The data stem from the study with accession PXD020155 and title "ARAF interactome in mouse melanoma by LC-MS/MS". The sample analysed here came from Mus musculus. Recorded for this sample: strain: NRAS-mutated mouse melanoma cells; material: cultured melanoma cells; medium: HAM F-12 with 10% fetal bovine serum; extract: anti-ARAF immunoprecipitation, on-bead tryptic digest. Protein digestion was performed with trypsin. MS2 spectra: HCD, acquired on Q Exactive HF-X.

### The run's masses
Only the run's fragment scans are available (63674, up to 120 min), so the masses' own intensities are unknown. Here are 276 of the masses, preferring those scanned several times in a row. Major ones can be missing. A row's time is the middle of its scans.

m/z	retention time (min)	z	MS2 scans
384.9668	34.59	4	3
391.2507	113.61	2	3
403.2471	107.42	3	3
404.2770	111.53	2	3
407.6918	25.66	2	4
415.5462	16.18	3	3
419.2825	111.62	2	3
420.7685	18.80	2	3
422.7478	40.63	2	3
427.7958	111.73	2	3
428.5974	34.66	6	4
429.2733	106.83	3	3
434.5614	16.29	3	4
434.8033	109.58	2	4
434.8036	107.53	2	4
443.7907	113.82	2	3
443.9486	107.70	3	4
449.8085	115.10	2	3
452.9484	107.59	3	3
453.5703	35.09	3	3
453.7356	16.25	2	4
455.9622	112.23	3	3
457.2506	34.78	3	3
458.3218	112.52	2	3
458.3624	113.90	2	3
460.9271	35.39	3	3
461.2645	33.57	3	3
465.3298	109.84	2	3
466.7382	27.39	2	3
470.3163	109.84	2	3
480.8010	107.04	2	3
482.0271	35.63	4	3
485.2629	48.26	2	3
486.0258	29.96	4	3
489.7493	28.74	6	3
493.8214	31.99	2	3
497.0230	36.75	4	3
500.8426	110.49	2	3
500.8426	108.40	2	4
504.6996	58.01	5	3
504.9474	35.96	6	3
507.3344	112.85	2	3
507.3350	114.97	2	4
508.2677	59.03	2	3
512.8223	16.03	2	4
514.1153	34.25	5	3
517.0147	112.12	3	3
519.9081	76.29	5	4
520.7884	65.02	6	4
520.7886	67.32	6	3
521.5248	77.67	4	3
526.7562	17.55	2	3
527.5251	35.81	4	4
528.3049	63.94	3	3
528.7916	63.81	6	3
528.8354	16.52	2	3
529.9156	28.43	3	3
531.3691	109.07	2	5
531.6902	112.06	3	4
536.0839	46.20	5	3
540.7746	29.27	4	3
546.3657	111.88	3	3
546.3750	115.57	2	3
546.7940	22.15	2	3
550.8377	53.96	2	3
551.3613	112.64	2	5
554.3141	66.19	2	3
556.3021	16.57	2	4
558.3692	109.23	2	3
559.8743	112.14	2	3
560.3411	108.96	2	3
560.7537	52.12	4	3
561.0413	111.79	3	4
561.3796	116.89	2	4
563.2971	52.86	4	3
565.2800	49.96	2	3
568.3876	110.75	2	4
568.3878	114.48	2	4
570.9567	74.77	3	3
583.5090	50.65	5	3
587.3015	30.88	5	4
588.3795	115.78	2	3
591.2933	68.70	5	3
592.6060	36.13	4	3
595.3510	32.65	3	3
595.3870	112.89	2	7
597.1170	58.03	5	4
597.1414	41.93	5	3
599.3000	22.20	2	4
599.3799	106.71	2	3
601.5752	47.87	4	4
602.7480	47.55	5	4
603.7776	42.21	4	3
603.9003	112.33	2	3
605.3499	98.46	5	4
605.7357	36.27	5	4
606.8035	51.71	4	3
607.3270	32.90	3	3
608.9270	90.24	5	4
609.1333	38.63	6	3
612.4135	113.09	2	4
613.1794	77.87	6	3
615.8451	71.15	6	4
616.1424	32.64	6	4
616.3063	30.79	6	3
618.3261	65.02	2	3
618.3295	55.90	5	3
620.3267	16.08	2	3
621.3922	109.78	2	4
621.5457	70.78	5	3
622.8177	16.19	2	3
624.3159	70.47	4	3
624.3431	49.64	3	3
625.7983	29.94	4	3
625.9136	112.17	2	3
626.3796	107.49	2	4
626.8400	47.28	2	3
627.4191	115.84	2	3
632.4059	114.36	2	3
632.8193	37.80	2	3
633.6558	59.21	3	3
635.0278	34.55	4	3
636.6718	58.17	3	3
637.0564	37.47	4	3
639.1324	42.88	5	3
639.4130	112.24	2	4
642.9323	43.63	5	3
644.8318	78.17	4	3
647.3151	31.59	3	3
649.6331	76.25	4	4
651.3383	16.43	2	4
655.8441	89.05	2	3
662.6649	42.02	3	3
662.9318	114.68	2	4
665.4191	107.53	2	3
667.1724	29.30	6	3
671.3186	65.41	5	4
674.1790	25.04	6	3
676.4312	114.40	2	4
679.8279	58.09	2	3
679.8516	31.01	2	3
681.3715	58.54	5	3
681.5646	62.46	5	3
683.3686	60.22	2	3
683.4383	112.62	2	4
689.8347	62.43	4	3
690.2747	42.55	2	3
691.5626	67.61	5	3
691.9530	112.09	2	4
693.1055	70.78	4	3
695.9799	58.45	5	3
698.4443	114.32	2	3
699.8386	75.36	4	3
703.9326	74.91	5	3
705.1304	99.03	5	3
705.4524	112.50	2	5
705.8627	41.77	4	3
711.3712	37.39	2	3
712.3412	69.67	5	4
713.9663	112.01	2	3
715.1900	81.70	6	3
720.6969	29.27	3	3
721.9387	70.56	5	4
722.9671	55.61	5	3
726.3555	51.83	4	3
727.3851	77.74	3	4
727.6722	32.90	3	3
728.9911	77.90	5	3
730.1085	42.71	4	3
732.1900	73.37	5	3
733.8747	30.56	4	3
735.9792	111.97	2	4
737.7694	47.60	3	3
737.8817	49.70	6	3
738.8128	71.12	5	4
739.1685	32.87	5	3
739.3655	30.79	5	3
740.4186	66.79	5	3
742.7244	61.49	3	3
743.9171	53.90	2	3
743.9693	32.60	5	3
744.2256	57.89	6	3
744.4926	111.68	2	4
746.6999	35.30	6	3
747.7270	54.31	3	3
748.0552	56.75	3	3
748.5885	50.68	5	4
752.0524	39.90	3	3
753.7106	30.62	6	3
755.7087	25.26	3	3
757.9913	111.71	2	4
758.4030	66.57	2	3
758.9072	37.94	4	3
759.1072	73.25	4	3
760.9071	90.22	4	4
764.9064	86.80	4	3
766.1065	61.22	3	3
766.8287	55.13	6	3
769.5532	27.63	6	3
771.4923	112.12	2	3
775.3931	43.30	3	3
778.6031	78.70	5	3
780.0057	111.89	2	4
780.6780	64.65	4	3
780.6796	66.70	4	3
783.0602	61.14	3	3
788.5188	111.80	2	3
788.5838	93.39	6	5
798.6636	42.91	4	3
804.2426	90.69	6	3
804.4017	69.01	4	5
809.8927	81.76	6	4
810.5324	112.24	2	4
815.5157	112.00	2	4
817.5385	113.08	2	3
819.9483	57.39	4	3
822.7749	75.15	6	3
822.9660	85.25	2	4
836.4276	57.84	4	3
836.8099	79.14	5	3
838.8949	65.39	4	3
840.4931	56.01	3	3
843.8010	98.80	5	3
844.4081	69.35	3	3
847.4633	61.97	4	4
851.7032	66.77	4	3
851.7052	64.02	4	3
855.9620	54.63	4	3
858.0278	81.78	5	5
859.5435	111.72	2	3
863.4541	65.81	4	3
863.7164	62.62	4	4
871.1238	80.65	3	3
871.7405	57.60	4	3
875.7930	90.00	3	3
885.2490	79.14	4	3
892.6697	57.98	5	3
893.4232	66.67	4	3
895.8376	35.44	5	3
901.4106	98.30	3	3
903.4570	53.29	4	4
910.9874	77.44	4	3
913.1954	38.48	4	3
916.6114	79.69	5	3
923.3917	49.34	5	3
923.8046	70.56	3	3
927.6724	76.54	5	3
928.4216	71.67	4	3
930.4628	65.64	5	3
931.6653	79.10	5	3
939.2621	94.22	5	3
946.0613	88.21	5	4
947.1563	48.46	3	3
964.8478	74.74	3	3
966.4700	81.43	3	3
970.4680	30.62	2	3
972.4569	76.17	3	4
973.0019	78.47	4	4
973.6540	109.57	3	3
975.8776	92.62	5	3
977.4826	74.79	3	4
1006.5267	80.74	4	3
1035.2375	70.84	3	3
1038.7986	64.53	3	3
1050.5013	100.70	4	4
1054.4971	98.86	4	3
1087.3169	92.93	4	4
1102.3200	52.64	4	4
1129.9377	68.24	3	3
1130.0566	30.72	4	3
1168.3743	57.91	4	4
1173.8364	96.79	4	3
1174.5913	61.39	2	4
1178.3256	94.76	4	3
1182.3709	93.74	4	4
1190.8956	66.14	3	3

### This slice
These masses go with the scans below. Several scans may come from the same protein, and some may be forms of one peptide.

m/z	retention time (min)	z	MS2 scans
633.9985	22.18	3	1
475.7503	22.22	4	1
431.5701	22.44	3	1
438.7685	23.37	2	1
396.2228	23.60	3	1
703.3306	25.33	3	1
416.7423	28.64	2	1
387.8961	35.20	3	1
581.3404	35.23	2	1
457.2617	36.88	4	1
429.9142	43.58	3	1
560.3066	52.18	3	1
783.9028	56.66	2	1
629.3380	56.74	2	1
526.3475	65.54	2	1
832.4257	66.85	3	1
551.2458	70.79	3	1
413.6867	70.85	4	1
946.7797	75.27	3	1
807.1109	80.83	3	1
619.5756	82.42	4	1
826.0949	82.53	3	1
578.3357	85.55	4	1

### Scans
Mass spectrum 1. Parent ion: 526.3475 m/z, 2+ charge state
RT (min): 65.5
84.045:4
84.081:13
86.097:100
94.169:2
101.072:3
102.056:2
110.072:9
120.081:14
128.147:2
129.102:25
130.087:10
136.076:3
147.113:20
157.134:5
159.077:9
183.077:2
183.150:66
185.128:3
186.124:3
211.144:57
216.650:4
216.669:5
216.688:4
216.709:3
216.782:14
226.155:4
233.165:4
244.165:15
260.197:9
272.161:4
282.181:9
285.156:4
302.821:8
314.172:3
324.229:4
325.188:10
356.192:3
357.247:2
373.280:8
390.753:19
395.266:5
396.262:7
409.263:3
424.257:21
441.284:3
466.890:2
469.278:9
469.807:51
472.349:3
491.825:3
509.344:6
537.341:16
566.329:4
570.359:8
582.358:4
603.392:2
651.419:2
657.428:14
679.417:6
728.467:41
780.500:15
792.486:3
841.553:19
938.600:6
Fragment matches:
immonium Q-NH3 84.045
immonium K-NH3 84.081
immonium L/I 86.097
immonium Q 101.072
y1-H2O 129.102
y1-NH3 130.087
y1 147.113
int(LA-CO) 157.134
a2 183.150
int(LA) 185.128
b2 211.144
y2 260.197
int(PLA) 282.181
int(GQV) 285.156
b3 324.229
int(AGQV) 356.192
y3 373.280
b4 395.266
y9++ 469.807
y4 472.349
int(PLAGQV) 566.329
a7 651.419
y6 657.428
b7 679.417
y7 728.467
y8 841.553
y9 938.600
Proposed sequence: LPLAGQVLLK (confidence 0.99)
Source protein: Insulin-like growth factor 2 mRNA-binding protein 2 (Igf2bp2, Q5SF07)

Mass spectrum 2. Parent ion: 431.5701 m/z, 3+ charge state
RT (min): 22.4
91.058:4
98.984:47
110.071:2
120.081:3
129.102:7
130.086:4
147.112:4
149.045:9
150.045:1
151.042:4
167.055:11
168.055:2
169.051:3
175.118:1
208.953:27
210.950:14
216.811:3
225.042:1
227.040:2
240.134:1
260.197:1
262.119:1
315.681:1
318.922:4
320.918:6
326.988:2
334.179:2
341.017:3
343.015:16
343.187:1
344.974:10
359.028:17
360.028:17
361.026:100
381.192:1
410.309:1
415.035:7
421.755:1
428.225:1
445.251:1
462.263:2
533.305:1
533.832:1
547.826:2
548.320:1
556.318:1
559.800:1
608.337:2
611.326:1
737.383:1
Fragment matches:
immonium F 120.081
y1-H2O 129.102
y1-NH3 130.086
y1 147.112
y2 260.197
b6-H2O++ 334.179
b6++ 343.187
b4 428.225
b5 556.318
y5 608.337
y10++ 611.326
y6 737.383
Proposed sequence: AAREKESFNLK (confidence 0.90)
Source protein: E3 ubiquitin-protein ligase BRE1B (Rnf40, Q3U319)

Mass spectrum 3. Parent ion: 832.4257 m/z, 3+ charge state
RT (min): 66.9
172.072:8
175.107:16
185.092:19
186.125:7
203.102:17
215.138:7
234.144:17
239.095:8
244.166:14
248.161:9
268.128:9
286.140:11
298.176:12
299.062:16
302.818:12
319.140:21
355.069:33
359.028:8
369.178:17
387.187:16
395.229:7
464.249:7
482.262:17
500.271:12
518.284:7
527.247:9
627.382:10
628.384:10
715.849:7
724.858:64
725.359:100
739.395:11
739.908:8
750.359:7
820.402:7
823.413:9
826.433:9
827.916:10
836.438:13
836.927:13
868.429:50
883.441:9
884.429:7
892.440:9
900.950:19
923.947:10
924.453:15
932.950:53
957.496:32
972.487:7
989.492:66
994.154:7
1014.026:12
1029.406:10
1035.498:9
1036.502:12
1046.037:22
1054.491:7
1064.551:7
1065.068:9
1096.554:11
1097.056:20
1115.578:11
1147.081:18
Fragment matches:
a2 175.107
b2-H2O 185.092
b2 203.102
y2 234.144
b3-H2O 286.140
b4-H2O 387.187
b5-H2O 500.271
b5 518.284
y16++ 868.429
y17-CH4SO++ 900.950
y17-H2O++ 923.947
y17-H2O++ 13C 924.453
y17++ 932.950
y18-CH4SO++ 957.496
y18++ 989.492
y9 1029.406
y19++ 1046.037
y20++ 1096.554
y20++ 13C 1097.056
y21++ 1147.081
Proposed sequence: TTTTLIEPIRLGGISSTEEM(+15.99)DSK (confidence 0.90)
Source protein: E3 ubiquitin-protein ligase BRE1B (Rnf40, Q3U319)

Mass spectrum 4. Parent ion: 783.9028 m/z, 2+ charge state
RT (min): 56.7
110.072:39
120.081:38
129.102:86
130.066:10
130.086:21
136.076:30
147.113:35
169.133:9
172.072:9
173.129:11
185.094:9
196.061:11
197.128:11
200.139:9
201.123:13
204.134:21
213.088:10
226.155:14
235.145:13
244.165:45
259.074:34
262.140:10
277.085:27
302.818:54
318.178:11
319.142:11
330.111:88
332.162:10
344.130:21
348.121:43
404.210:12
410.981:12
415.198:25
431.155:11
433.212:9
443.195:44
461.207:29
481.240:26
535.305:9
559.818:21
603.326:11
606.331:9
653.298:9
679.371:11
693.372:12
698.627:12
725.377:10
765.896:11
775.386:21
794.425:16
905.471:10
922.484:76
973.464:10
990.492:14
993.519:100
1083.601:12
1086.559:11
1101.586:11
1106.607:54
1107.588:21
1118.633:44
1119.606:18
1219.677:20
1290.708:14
Fragment matches:
y1-H2O 129.102
y1-NH3 130.086
y1 147.113
int(SI-CO) 173.129
int(SI) 201.123
b2-CH4SO 213.088
b2-H2O 259.074
b2 277.085
b3-H2O 330.111
int(M(+15.99)AL) 332.162
b3 348.121
a4 433.212
b4-H2O 443.195
b4 461.207
y5 535.305
y7 693.372
precursor-NH3++ 775.386
y8 794.425
y10 922.484
y11 993.519
y12 1106.607
y13 1219.677
y14 1290.708
Proposed sequence: EM(+15.99)ALLAGATSATSSIK (confidence 0.99)
Source protein: E3 ubiquitin-protein ligase BRE1B (Rnf40, Q3U319)

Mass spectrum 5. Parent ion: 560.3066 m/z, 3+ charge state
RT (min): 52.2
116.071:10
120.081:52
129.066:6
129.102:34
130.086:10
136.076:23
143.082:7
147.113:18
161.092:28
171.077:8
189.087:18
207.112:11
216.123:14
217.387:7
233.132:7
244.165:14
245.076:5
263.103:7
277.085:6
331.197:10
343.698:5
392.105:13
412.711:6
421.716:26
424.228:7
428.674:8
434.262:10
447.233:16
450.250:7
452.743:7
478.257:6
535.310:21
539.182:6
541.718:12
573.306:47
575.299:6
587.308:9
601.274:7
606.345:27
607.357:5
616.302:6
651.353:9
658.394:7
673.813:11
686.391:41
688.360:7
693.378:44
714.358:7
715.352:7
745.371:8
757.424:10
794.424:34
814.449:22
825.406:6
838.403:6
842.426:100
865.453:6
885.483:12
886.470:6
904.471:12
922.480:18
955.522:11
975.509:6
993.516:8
Against scan 4, this peptide measures about 112.11 Da heavier. Shared peaks include that scan's y1, y5, y7, y8, y10 and y11. Shifted by that mass: scan 4's b4 to 573.306 (b5 here).
Fragment matches:
y1-H2O 129.102
y1-NH3 130.086
y1 147.113
b6++ 343.698
y9-H2O++ 424.228
y4 434.262
y10-H2O++ 452.743
y5 535.310
b5 573.306
y6 606.345
a6 658.394
b6 686.391
y7 693.378
b7 757.424
y8 794.424
b8 814.449
y9 865.453
b9 885.483
y10-H2O 904.471
y10 922.480
y11-H2O 975.509
y11 993.516
Proposed sequence: KEMALLAGATSATSSIK (confidence 0.99)
Source protein: E3 ubiquitin-protein ligase BRE1B (Rnf40, Q3U319)

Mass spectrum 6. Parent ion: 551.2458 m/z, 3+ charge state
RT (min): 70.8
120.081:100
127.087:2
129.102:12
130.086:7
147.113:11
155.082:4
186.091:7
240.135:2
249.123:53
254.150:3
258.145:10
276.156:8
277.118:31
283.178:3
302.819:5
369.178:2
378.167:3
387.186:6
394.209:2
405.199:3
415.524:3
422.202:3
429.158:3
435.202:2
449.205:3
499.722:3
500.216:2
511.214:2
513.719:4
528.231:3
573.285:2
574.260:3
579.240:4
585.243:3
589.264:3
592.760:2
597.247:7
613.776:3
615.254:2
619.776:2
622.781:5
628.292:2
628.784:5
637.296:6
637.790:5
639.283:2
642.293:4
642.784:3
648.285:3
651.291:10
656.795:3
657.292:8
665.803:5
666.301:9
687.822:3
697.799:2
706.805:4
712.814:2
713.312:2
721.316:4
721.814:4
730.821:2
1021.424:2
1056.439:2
Fragment matches:
y1-H2O 129.102
y1-NH3 130.086
y1 147.113
b2 240.135
b4++ 249.123
y2-H2O 258.145
y2 276.156
b3 369.178
y3-NH3 387.186
y11-H2O++ 697.799
y11++ 706.805
Proposed sequence: (-17.03)-QKEQQEYMEAQEK (confidence 0.55); else ETNVSKEDTDQEEK (confidence 0.15)
The fragments do not clearly separate these candidates.
Source protein: Guanylate-binding protein 6 (Gbp6, A0A0G2JDV3), if the peptide is right

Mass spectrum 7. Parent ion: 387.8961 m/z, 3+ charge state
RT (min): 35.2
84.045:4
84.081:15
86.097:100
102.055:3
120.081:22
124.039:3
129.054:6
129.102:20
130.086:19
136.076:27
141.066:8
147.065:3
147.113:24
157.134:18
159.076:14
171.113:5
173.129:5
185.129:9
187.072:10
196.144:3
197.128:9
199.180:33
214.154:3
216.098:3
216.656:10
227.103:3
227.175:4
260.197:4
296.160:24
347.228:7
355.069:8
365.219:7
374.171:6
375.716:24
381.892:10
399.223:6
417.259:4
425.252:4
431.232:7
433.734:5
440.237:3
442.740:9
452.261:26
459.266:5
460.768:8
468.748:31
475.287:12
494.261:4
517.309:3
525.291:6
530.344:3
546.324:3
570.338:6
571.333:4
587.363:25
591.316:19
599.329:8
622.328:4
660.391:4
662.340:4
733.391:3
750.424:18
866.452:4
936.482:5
Fragment matches:
immonium Q-NH3 84.045
immonium K-NH3 84.081
immonium L/I 86.097
immonium F 120.081
y1-H2O 129.102
y1-NH3 130.086
int(AS-H2O) 141.066
y1 147.113
int(LA-CO) 157.134
int(AS) 159.076
int(LA) 185.129
a2 214.154
int(GAS) 216.098
y2 260.197
b3-NH3 296.160
y3 347.228
precursor-H2O+++ 381.892
b8-H2O++ 399.223
y8++ 425.252
b9-H2O++ 442.740
b4-NH3 452.261
y9++ 460.768
y5 475.287
y10++ 517.309
y6 546.324
b5-NH3 599.329
Proposed sequence: QLARFAGASIK (confidence 0.99)
Source protein: Insulin-like growth factor 2 mRNA-binding protein 2 (Igf2bp2, Q5SF07)

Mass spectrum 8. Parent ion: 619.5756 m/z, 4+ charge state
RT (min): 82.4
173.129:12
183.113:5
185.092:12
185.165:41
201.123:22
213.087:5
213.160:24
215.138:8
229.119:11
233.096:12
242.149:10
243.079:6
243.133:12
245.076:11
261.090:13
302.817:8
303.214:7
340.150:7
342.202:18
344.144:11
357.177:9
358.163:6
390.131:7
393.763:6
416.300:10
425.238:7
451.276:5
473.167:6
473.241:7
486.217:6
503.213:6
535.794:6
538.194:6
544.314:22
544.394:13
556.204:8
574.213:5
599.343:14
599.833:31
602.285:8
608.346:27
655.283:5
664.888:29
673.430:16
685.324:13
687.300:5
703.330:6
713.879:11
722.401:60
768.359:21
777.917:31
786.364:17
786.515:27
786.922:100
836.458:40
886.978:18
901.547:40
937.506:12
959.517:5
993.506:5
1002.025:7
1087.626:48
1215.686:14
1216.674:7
Fragment matches:
int(TV-CO) 173.129
int(TV-H2O) 183.113
a2 185.165
int(TV) 201.123
b2 213.160
int(LE-CO) 215.138
int(VE) 229.119
int(EM-CO) 233.096
int(LQ) 242.149
int(EM-H2O) 243.079
int(LE) 243.133
int(ED) 245.076
int(EM) 261.090
y2 303.214
int(EDL-H2O) 340.150
b3 342.202
int(VED) 344.144
int(DLQ) 357.177
int(EDL) 358.163
int(EME) 390.131
y6++ 393.763
y3 416.300
y7++ 451.276
b4 473.241
int(EDLQ) 486.217
y8++ 544.314
y4 544.394
y9-H2O++ 599.343
y9-NH3++ 599.833
b5 602.285
y9++ 608.346
y10++ 664.888
y5 673.430
b6-H2O 685.324
b6 703.330
y11++ 722.401
y12-H2O++ 777.917
b7-H2O 786.364
y6 786.515
y12++ 786.922
y13++ 836.458
y14++ 886.978
y7 901.547
y15++ 937.506
y16-NH3++ 993.506
y16++ 1002.025
y8 1087.626
y9 1215.686
Proposed sequence: VLEMETTVEDLQWDIEKLRK (confidence 0.99)
Source protein: E3 ubiquitin-protein ligase BRE1B (Rnf40, Q3U319)

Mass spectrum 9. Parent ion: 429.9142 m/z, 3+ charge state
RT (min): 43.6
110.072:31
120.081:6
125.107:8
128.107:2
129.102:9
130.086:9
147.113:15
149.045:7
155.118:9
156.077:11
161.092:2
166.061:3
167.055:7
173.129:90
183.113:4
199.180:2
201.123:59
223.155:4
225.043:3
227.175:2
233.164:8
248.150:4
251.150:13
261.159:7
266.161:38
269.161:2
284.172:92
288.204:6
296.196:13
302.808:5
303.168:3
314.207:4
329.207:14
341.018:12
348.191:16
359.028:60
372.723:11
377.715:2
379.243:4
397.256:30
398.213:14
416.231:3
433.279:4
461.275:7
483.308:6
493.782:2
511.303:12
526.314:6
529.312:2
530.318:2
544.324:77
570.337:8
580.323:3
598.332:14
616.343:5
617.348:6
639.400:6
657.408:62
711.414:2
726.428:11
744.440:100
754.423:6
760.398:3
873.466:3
Fragment matches: none made
Proposed sequence: unknown
Seems to contain ions of: LSIFIHK, charge 2, m/z 429.27; its peaks: y1 147.113, b2 201.123, y2 284.172, b3 314.207, y3 397.256, b4 461.275, y4 544.324, y5 657.408, b6 711.414, y6 744.440

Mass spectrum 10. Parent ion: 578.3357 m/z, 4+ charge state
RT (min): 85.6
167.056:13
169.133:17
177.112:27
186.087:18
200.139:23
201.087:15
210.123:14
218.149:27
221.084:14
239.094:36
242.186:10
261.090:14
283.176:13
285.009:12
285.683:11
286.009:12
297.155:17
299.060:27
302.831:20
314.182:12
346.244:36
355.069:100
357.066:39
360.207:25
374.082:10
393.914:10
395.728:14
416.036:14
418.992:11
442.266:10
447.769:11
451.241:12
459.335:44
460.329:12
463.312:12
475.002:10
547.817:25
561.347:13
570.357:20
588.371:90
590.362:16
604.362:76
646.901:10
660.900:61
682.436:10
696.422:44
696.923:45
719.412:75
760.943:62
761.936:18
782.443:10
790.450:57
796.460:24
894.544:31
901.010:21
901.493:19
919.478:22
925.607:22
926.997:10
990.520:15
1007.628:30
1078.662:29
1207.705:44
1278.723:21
Fragment matches:
b2 186.087
y2-H2O 200.139
int(AE) 201.087
y2 218.149
int(IK) 242.186
int(ME) 261.090
y5-H2O++ 285.683
b3-NH3 297.155
b3 314.182
y3 346.244
y6++ 360.207
y7++ 395.728
int(EIKA) 442.266
y8-H2O++ 451.241
y4 459.335
b10++ 547.817
y5-H2O 570.357
y5 588.371
b11++ 604.362
b12++ 660.900
b13++ 696.422
b13++ 13C 696.923
y6 719.412
b14++ 760.943
y7 790.450
b15++ 796.460
y16++ 901.010
y8-H2O 901.493
y8 919.478
y9 990.520
b11 1207.705
Proposed sequence: NAKPVSILRDLIAEAMEIKAK (confidence 0.99)
Source protein: Serine/threonine-protein kinase 3 (Stk3, Q9JI10)

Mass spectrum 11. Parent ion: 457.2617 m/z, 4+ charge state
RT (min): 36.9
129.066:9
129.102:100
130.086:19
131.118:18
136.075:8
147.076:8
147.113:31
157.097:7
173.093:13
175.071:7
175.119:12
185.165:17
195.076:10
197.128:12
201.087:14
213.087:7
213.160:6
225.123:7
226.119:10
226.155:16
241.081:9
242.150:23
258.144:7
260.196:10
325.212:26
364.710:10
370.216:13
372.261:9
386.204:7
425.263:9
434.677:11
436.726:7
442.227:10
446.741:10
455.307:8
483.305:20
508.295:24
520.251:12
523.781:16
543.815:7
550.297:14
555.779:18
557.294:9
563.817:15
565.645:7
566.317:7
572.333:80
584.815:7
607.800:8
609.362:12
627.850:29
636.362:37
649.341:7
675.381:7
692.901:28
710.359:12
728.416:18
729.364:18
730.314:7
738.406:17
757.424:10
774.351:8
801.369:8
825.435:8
Fragment matches:
y1-H2O 129.102
y1-NH3 130.086
y1 147.113
b2-NH3 225.123
b2 242.150
y2 260.196
b4 442.227
y10-NH3++ 563.817
y10++ 572.333
y11-NH3++ 627.850
y11++ 636.362
y12++ 692.901
y13++ 757.424
Proposed sequence: LQAELQGAVRTNERLK (confidence 0.99)
Source protein: E3 ubiquitin-protein ligase BRE1B (Rnf40, Q3U319)

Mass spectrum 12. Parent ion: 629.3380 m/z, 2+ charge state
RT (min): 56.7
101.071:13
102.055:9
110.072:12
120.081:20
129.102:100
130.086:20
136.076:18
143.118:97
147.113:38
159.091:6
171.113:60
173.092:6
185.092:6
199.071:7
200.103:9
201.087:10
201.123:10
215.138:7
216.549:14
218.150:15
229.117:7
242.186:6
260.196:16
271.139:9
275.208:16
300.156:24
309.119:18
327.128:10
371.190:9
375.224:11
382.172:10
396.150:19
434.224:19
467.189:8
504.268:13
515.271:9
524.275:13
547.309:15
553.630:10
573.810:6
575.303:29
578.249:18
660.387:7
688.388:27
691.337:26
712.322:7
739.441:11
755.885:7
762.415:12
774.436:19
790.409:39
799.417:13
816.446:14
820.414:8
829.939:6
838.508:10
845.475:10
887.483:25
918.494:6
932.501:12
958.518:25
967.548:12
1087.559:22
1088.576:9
Fragment matches:
immonium Q 101.071
immonium E 102.055
y1-H2O 129.102
y1-NH3 130.086
a2 143.118
y1 147.113
b2 171.113
int(EA-CO) 173.092
int(AQ) 200.103
int(EA) 201.087
int(VE-CO) 201.123
int(VE) 229.117
y2-H2O 242.186
y2 260.196
int(AAQ) 271.139
b3 300.156
b4 371.190
y3 375.224
y4 504.268
y5 575.303
y6 688.388
y7-NH3 799.417
y7 816.446
y8 887.483
y9 958.518
y10 1087.559
Proposed sequence: AVEAAQLAEDLK (confidence 0.99)
Source protein: E3 ubiquitin-protein ligase BRE1B (Rnf40, Q3U319)

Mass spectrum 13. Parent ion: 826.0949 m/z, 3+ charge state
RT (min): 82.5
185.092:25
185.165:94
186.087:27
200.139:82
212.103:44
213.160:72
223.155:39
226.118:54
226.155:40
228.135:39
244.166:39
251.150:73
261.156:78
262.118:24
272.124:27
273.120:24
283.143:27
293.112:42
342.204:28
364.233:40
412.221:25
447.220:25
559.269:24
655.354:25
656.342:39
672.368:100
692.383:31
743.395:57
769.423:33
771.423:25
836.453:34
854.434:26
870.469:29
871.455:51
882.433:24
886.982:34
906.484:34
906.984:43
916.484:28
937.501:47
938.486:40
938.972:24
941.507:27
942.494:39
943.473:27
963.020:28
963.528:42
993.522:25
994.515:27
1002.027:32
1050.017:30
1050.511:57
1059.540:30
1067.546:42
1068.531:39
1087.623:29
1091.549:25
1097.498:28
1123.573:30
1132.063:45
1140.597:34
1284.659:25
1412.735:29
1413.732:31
Fragment matches:
a2 185.165
y3-NH3++ 200.139
b2 213.160
b3 342.204
y13++ 836.453
y14++ 886.982
y15++ 937.501
y16-NH3++ 993.522
y16++ 1002.027
y17++ 1067.546
y8 1087.623
y18++ 1132.063
Proposed sequence: VLEMETTVEDLQWDIEKLRK isolated at M+1 (confidence 0.90)
Source protein: E3 ubiquitin-protein ligase BRE1B (Rnf40, Q3U319)

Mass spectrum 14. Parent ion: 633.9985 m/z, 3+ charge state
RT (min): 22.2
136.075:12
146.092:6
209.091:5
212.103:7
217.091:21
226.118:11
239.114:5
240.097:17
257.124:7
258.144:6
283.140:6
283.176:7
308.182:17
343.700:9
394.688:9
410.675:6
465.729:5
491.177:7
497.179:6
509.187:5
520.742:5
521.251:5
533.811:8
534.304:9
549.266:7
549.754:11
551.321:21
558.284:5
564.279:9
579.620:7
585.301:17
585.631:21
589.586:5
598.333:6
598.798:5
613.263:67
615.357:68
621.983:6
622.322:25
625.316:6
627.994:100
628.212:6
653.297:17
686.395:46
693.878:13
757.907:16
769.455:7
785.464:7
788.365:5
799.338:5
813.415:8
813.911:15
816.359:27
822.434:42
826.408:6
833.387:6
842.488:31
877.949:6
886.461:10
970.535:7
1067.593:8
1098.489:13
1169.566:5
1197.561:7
Fragment matches:
immonium Y 136.075
int(PQ) 226.118
b2-H2O 239.114
b2-NH3 240.097
b2 257.124
int(PQG) 283.140
y5++ 308.182
y6++ 343.700
b7++ 465.729
b8-H2O++ 520.742
y10++ 534.304
b9-H2O++ 549.266
b9-NH3++ 549.754
y5-NH3 598.333
b10-H2O++ 598.798
y5 615.357
precursor-H2O+++ 627.994
b5-NH3 653.297
y6 686.395
y12++ 693.878
y13++ 757.907
y7 785.464
y14-NH3++ 813.911
b6-NH3 816.359
y14++ 822.434
b6 833.387
y8 842.488
y15-NH3++ 877.949
y15++ 886.461
y9 970.535
y10 1067.593
b9-NH3 1098.489
b10-NH3 1197.561
Proposed sequence: QQEQRYPQGVAPQRSK (confidence 0.99)
Source protein: Insulin-like growth factor 2 mRNA-binding protein 2 (Igf2bp2, Q5SF07)

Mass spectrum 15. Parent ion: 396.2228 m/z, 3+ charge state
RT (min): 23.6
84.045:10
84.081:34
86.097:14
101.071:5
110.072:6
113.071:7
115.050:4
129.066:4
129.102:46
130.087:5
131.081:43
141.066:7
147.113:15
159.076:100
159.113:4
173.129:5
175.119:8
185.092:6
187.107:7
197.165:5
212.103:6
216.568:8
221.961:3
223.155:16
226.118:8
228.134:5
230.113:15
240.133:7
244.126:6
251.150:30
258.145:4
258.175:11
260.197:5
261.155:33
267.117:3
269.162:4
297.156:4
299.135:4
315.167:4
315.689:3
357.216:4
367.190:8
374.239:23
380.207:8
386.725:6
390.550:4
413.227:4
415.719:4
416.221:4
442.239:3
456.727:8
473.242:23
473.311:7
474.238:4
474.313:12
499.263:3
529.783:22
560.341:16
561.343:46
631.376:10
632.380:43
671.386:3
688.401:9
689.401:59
Fragment matches:
immonium E-H2O 84.045
immonium K-NH3 84.081
immonium L/I 86.097
y1 175.119
y4++ 258.175
y5++ 315.689
y6++ 380.207
precursor-NH3+++ 390.550
y8++ 473.242
y9++ 529.783
Proposed sequence: KIADEDALRR (confidence 0.90)
Source protein: E3 ubiquitin-protein ligase BRE1B (Rnf40, Q3U319)
Probably co-isolated: TGASVLNK, charge 2, m/z 395.23; its peaks: y1 147.113, b2 159.076, b3 230.113, y2 261.155, y3 374.239, y4 473.311, y5 560.341, y6 631.376, y7 688.401

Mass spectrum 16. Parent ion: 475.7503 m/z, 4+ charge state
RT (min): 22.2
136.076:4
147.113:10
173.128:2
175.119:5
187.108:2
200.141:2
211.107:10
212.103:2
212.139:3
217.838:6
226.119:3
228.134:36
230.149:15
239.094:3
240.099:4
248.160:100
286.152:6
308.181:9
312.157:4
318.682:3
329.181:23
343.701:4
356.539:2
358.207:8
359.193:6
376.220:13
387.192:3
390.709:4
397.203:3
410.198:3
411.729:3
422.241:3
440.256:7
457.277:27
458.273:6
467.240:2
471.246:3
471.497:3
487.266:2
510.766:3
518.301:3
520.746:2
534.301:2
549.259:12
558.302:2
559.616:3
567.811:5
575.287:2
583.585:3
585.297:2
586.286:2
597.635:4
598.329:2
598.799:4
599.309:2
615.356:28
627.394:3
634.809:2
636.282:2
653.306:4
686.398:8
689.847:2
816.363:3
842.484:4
Same neutral mass as scan 14, at another charge and at about the same time. The peaks in common include scan 14's y5, y5++, y6, y6++, y8 and y10++.
Fragment matches:
immonium Y 136.076
y1 147.113
int(GVA) 228.134
b2-NH3 240.099
y5++ 308.181
y6++ 343.701
y10+++ 356.539
precursor-H2O++++ 471.246
precursor-NH3++++ 471.497
y4 518.301
b8-H2O++ 520.746
y10++ 534.301
b9-H2O++ 549.259
b15+++ 585.297
y5-NH3 598.329
b10-H2O++ 598.799
y5 615.356
b11-NH3++ 634.809
b5-NH3 653.306
y6 686.398
b6-NH3 816.363
y8 842.484
Proposed sequence: QQEQRYPQGVAPQRSK (confidence 0.90)
Source protein: Insulin-like growth factor 2 mRNA-binding protein 2 (Igf2bp2, Q5SF07)

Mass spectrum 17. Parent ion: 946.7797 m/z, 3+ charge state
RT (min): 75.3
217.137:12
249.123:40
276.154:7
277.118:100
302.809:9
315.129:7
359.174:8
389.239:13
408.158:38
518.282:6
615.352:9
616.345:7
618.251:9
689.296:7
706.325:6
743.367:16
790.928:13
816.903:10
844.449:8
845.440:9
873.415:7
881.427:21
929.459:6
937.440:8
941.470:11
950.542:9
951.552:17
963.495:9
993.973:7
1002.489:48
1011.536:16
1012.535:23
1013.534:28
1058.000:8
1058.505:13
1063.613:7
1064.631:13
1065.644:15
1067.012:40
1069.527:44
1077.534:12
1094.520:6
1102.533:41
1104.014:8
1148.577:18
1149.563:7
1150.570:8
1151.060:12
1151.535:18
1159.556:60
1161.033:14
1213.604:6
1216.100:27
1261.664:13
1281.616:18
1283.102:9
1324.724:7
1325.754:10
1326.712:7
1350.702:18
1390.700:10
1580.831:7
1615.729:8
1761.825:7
Fragment matches:
a2 249.123
y2 276.154
b2 277.118
int(NAE) 315.129
int(MLN) 359.174
y3 389.239
b3 408.158
y4 518.282
b6-NH3 689.296
b6 706.325
y14++ 816.903
y15++ 881.427
y16-NH3++ 937.440
y8 963.495
y17-NH3++ 993.973
y17++ 1002.489
y18-H2O++ 1058.000
y18-NH3++ 1058.505
y18++ 1067.012
y9 1077.534
y19++ 1102.533
y10 1148.577
y20++ 1159.556
b20++ 1161.033
y21++ 1216.100
y11 1261.664
y22++ 1281.616
y12 1390.700
b15 1761.825
Proposed sequence: FEMLNAELEENQELANSRMAELEK (confidence 0.99)
Source protein: E3 ubiquitin-protein ligase BRE1B (Rnf40, Q3U319)

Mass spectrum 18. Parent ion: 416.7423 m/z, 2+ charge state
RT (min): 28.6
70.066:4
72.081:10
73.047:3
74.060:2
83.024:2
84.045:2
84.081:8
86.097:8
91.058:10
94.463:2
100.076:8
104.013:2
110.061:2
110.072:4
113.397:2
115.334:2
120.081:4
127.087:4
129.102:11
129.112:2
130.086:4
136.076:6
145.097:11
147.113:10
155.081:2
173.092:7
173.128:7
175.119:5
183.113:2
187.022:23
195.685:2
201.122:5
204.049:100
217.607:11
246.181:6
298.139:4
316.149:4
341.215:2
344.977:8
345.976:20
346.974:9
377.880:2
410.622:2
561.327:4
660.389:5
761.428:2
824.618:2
Fragment matches:
immonium V 72.081
immonium T 74.060
immonium K-NH3 84.081
y1-H2O 129.102
y1-NH3 130.086
a2 145.097
y1 147.113
b2-H2O 155.081
b2 173.092
y2 246.181
y5 561.327
y6 660.389
y7 761.428
Proposed sequence: ATVDTVVK (confidence 0.99)
Source protein: Probable ATP-dependent RNA helicase DHX35 (Dhx35, A2ACQ1)

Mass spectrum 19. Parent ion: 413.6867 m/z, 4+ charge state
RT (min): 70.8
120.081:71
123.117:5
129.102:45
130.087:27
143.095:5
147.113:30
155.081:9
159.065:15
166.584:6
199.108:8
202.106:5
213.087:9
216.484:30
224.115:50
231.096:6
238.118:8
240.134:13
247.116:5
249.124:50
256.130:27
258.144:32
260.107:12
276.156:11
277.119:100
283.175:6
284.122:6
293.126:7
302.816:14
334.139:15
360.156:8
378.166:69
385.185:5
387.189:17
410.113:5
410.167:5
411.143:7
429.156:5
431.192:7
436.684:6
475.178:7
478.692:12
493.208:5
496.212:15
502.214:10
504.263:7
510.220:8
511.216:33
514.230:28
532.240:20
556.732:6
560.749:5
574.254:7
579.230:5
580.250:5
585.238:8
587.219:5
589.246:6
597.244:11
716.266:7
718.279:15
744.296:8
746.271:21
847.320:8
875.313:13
Fragment matches:
y1-H2O 129.102
y1-NH3 130.087
y1 147.113
b2 240.134
b4++ 249.124
y2-H2O 258.144
y2 276.156
y3-NH3 387.189
b9++ 589.246
Proposed sequence: (-17.03)-QKEQQEYMEAQEK (confidence 0.98)
Source protein: Guanylate-binding protein 6 (Gbp6, A0A0G2JDV3)

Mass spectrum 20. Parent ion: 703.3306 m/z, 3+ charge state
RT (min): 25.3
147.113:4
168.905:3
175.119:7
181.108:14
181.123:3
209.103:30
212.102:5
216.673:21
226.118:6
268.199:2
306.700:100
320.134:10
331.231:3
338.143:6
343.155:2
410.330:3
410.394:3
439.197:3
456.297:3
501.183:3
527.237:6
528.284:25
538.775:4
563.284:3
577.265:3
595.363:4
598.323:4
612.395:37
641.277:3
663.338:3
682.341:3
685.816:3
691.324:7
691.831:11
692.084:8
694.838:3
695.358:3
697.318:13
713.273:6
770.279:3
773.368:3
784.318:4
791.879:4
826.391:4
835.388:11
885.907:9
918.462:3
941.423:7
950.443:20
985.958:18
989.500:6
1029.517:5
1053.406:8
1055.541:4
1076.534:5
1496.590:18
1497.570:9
Fragment matches:
y1 175.119
a2 181.108
b2 209.103
int(GPG) 212.102
y5++ 306.700
b3-H2O 320.134
b3 338.143
b4 439.197
y10++ 528.284
y5-NH3 595.363
y5 612.395
y14-H2O++ 682.341
precursor-H2O+++ 697.318
b9 784.318
y17++ 791.879
y18-H2O++ 826.391
y18++ 835.388
y19++ 885.907
y20-H2O++ 941.423
y20++ 950.443
y21++ 985.958
b12 1053.406
y10 1055.541
b17 1496.590
Proposed sequence: HAETSGGSGPGDSGPSDPRLAR (confidence 0.90)
Source protein: Zinc finger CCCH domain-containing protein 4 (Zc3h4, Q6ZPZ3)

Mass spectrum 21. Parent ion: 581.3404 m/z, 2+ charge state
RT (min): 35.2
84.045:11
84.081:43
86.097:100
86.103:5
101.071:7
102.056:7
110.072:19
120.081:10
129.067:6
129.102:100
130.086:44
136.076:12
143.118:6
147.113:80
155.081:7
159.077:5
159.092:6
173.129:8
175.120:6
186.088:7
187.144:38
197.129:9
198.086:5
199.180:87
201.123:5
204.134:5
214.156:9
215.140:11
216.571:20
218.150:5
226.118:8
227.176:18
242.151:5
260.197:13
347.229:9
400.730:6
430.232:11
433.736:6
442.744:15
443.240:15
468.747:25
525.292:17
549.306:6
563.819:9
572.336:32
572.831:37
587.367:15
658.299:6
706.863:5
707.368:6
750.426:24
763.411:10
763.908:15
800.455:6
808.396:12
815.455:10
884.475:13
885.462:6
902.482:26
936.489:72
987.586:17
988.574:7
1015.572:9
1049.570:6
The same neutral mass as scan 7, at another charge and at about the same time. The peaks in common include scan 7's y1, y2 and y3.
Fragment matches:
immonium Q-NH3 84.045
immonium K-NH3 84.081
immonium L/I 86.097
a1 101.071
immonium F 120.081
y1-H2O 129.102
y1-NH3 130.086
y1 147.113
a2 214.156
b2 242.151
y2 260.197
y3 347.229
b9-H2O++ 442.744
b9-NH3++ 443.240
precursor-H2O++ 572.336
precursor-NH3++ 572.831
b8 815.455
b9-H2O 884.475
b9-NH3 885.462
b9 902.482
b10 1015.572
Proposed sequence: QLARFAGASIK (confidence 0.90)
Source protein: Insulin-like growth factor 2 mRNA-binding protein 2 (Igf2bp2, Q5SF07)
Probably co-isolated: LIGEYGLRNK, charge 2, m/z 581.83; its peaks: b2 227.176, y5 587.367, y6 750.426, y8 936.489, y9 1049.570

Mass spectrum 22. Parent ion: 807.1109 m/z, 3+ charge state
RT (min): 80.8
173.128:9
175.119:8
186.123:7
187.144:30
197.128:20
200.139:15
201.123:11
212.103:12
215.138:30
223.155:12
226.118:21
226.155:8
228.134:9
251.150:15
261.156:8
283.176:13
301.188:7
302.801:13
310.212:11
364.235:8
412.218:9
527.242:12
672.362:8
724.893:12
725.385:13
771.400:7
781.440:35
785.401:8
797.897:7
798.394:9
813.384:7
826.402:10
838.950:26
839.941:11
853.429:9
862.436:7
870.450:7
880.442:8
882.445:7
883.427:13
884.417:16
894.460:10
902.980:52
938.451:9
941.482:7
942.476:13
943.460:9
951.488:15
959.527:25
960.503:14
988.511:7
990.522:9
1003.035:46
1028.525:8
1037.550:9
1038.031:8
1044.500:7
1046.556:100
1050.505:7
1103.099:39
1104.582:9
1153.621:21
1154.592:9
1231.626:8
Fragment matches:
int(IS-CO) 173.128
y1 175.119
a2 187.144
b2-H2O 197.128
int(IS) 201.123
int(NP) 212.103
b2 215.138
b3-H2O 310.212
y6-H2O++ 364.235
y12++ 724.893
y13++ 781.440
y14++ 838.950
y15-NH3++ 894.460
y15++ 902.980
y16++ 959.527
y17++ 1003.035
y18-H2O++ 1037.550
y18-NH3++ 1038.031
y18++ 1046.556
y19++ 1103.099
y20++ 1153.621
Proposed sequence: ITISSLQDLSIYNPERTITVR (confidence 0.99)
Source protein: Insulin-like growth factor 2 mRNA-binding protein 2 (Igf2bp2, Q5SF07)

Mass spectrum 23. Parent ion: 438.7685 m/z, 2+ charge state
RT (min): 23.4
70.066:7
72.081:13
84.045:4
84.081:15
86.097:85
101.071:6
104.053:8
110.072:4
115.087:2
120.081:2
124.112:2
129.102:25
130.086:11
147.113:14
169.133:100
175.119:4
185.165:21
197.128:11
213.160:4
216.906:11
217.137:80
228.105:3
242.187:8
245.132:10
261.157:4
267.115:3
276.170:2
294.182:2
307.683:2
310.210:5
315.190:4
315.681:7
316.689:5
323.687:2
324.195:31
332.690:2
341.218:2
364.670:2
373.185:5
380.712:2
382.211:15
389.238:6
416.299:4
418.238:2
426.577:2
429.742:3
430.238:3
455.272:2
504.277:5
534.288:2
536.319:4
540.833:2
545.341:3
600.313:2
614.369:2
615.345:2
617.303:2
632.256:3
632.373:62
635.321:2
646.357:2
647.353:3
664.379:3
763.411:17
Fragment matches:
immonium V 72.081
immonium Q-NH3 84.045
immonium K-NH3 84.081
immonium L/I 86.097
immonium Q 101.071
immonium F 120.081
y1-H2O 129.102
y1-NH3 130.086
y1 147.113
a2 185.165
b2 213.160
y2 261.157
b3-NH3 324.195
y5++ 332.690
b3 341.218
y6++ 389.238
y4 536.319
y5-NH3 647.353
y5 664.379
Proposed sequence: VLQFKNK (confidence 0.60)
Source protein: E3 ubiquitin-protein ligase BRE1B (Rnf40, Q3U319), if the peptide is right

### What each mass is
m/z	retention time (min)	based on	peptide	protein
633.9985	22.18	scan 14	QQEQRYPQGVAPQRSK	Igf2bp2
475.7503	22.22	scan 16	QQEQRYPQGVAPQRSK	Igf2bp2
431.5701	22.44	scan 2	AAREKESFNLK	Rnf40
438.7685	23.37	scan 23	VLQFKNK (uncertain)	Rnf40, if the peptide is right
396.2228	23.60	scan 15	KIADEDALRR	Rnf40
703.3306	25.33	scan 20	HAETSGGSGPGDSGPSDPRLAR	Zc3h4
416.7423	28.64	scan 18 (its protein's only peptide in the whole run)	ATVDTVVK	Dhx35 (rests on one peptide)
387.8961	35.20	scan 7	QLARFAGASIK	Igf2bp2
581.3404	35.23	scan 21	QLARFAGASIK	Igf2bp2
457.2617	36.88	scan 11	LQAELQGAVRTNERLK	Rnf40
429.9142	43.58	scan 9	no label	-
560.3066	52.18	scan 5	KEMALLAGATSATSSIK	Rnf40
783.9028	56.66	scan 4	EM(+15.99)ALLAGATSATSSIK	Rnf40
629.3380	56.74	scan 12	AVEAAQLAEDLK	Rnf40
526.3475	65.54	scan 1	LPLAGQVLLK	Igf2bp2
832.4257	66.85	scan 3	TTTTLIEPIRLGGISSTEEM(+15.99)DSK	Rnf40
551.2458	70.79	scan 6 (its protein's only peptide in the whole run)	(-17.03)-QKEQQEYMEAQEK (uncertain)	Gbp6, if the peptide is right (rests on one peptide)
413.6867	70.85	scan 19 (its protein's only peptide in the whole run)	(-17.03)-QKEQQEYMEAQEK	Gbp6 (rests on one peptide)
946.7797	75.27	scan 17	FEMLNAELEENQELANSRMAELEK	Rnf40
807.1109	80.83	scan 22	ITISSLQDLSIYNPERTITVR	Igf2bp2
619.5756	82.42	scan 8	VLEMETTVEDLQWDIEKLRK	Rnf40
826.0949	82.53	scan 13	VLEMETTVEDLQWDIEKLRK isolated at M+1	Rnf40
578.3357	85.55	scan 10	NAKPVSILRDLIAEAMEIKAK	Stk3

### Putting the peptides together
- Scans 1, 7, 14, 16, 21 and 22: 4 peptides of Insulin-like growth factor 2 mRNA-binding protein 2 (Igf2bp2, Q5SF07). These scans cover residues 28-37, 301-321, 445-455 and 577-592 of its 592 residues.
- Scans 2, 3, 4, 5, 8, 11, 12, 13, 15 and 17: 9 peptides of E3 ubiquitin-protein ligase BRE1B (Rnf40, Q3U319). These scans cover residues 28-50, 272-291, 332-371, 562-578, 720-729, 863-874 and 896-906 of its 1001 residues. Scan 23 may belong here too.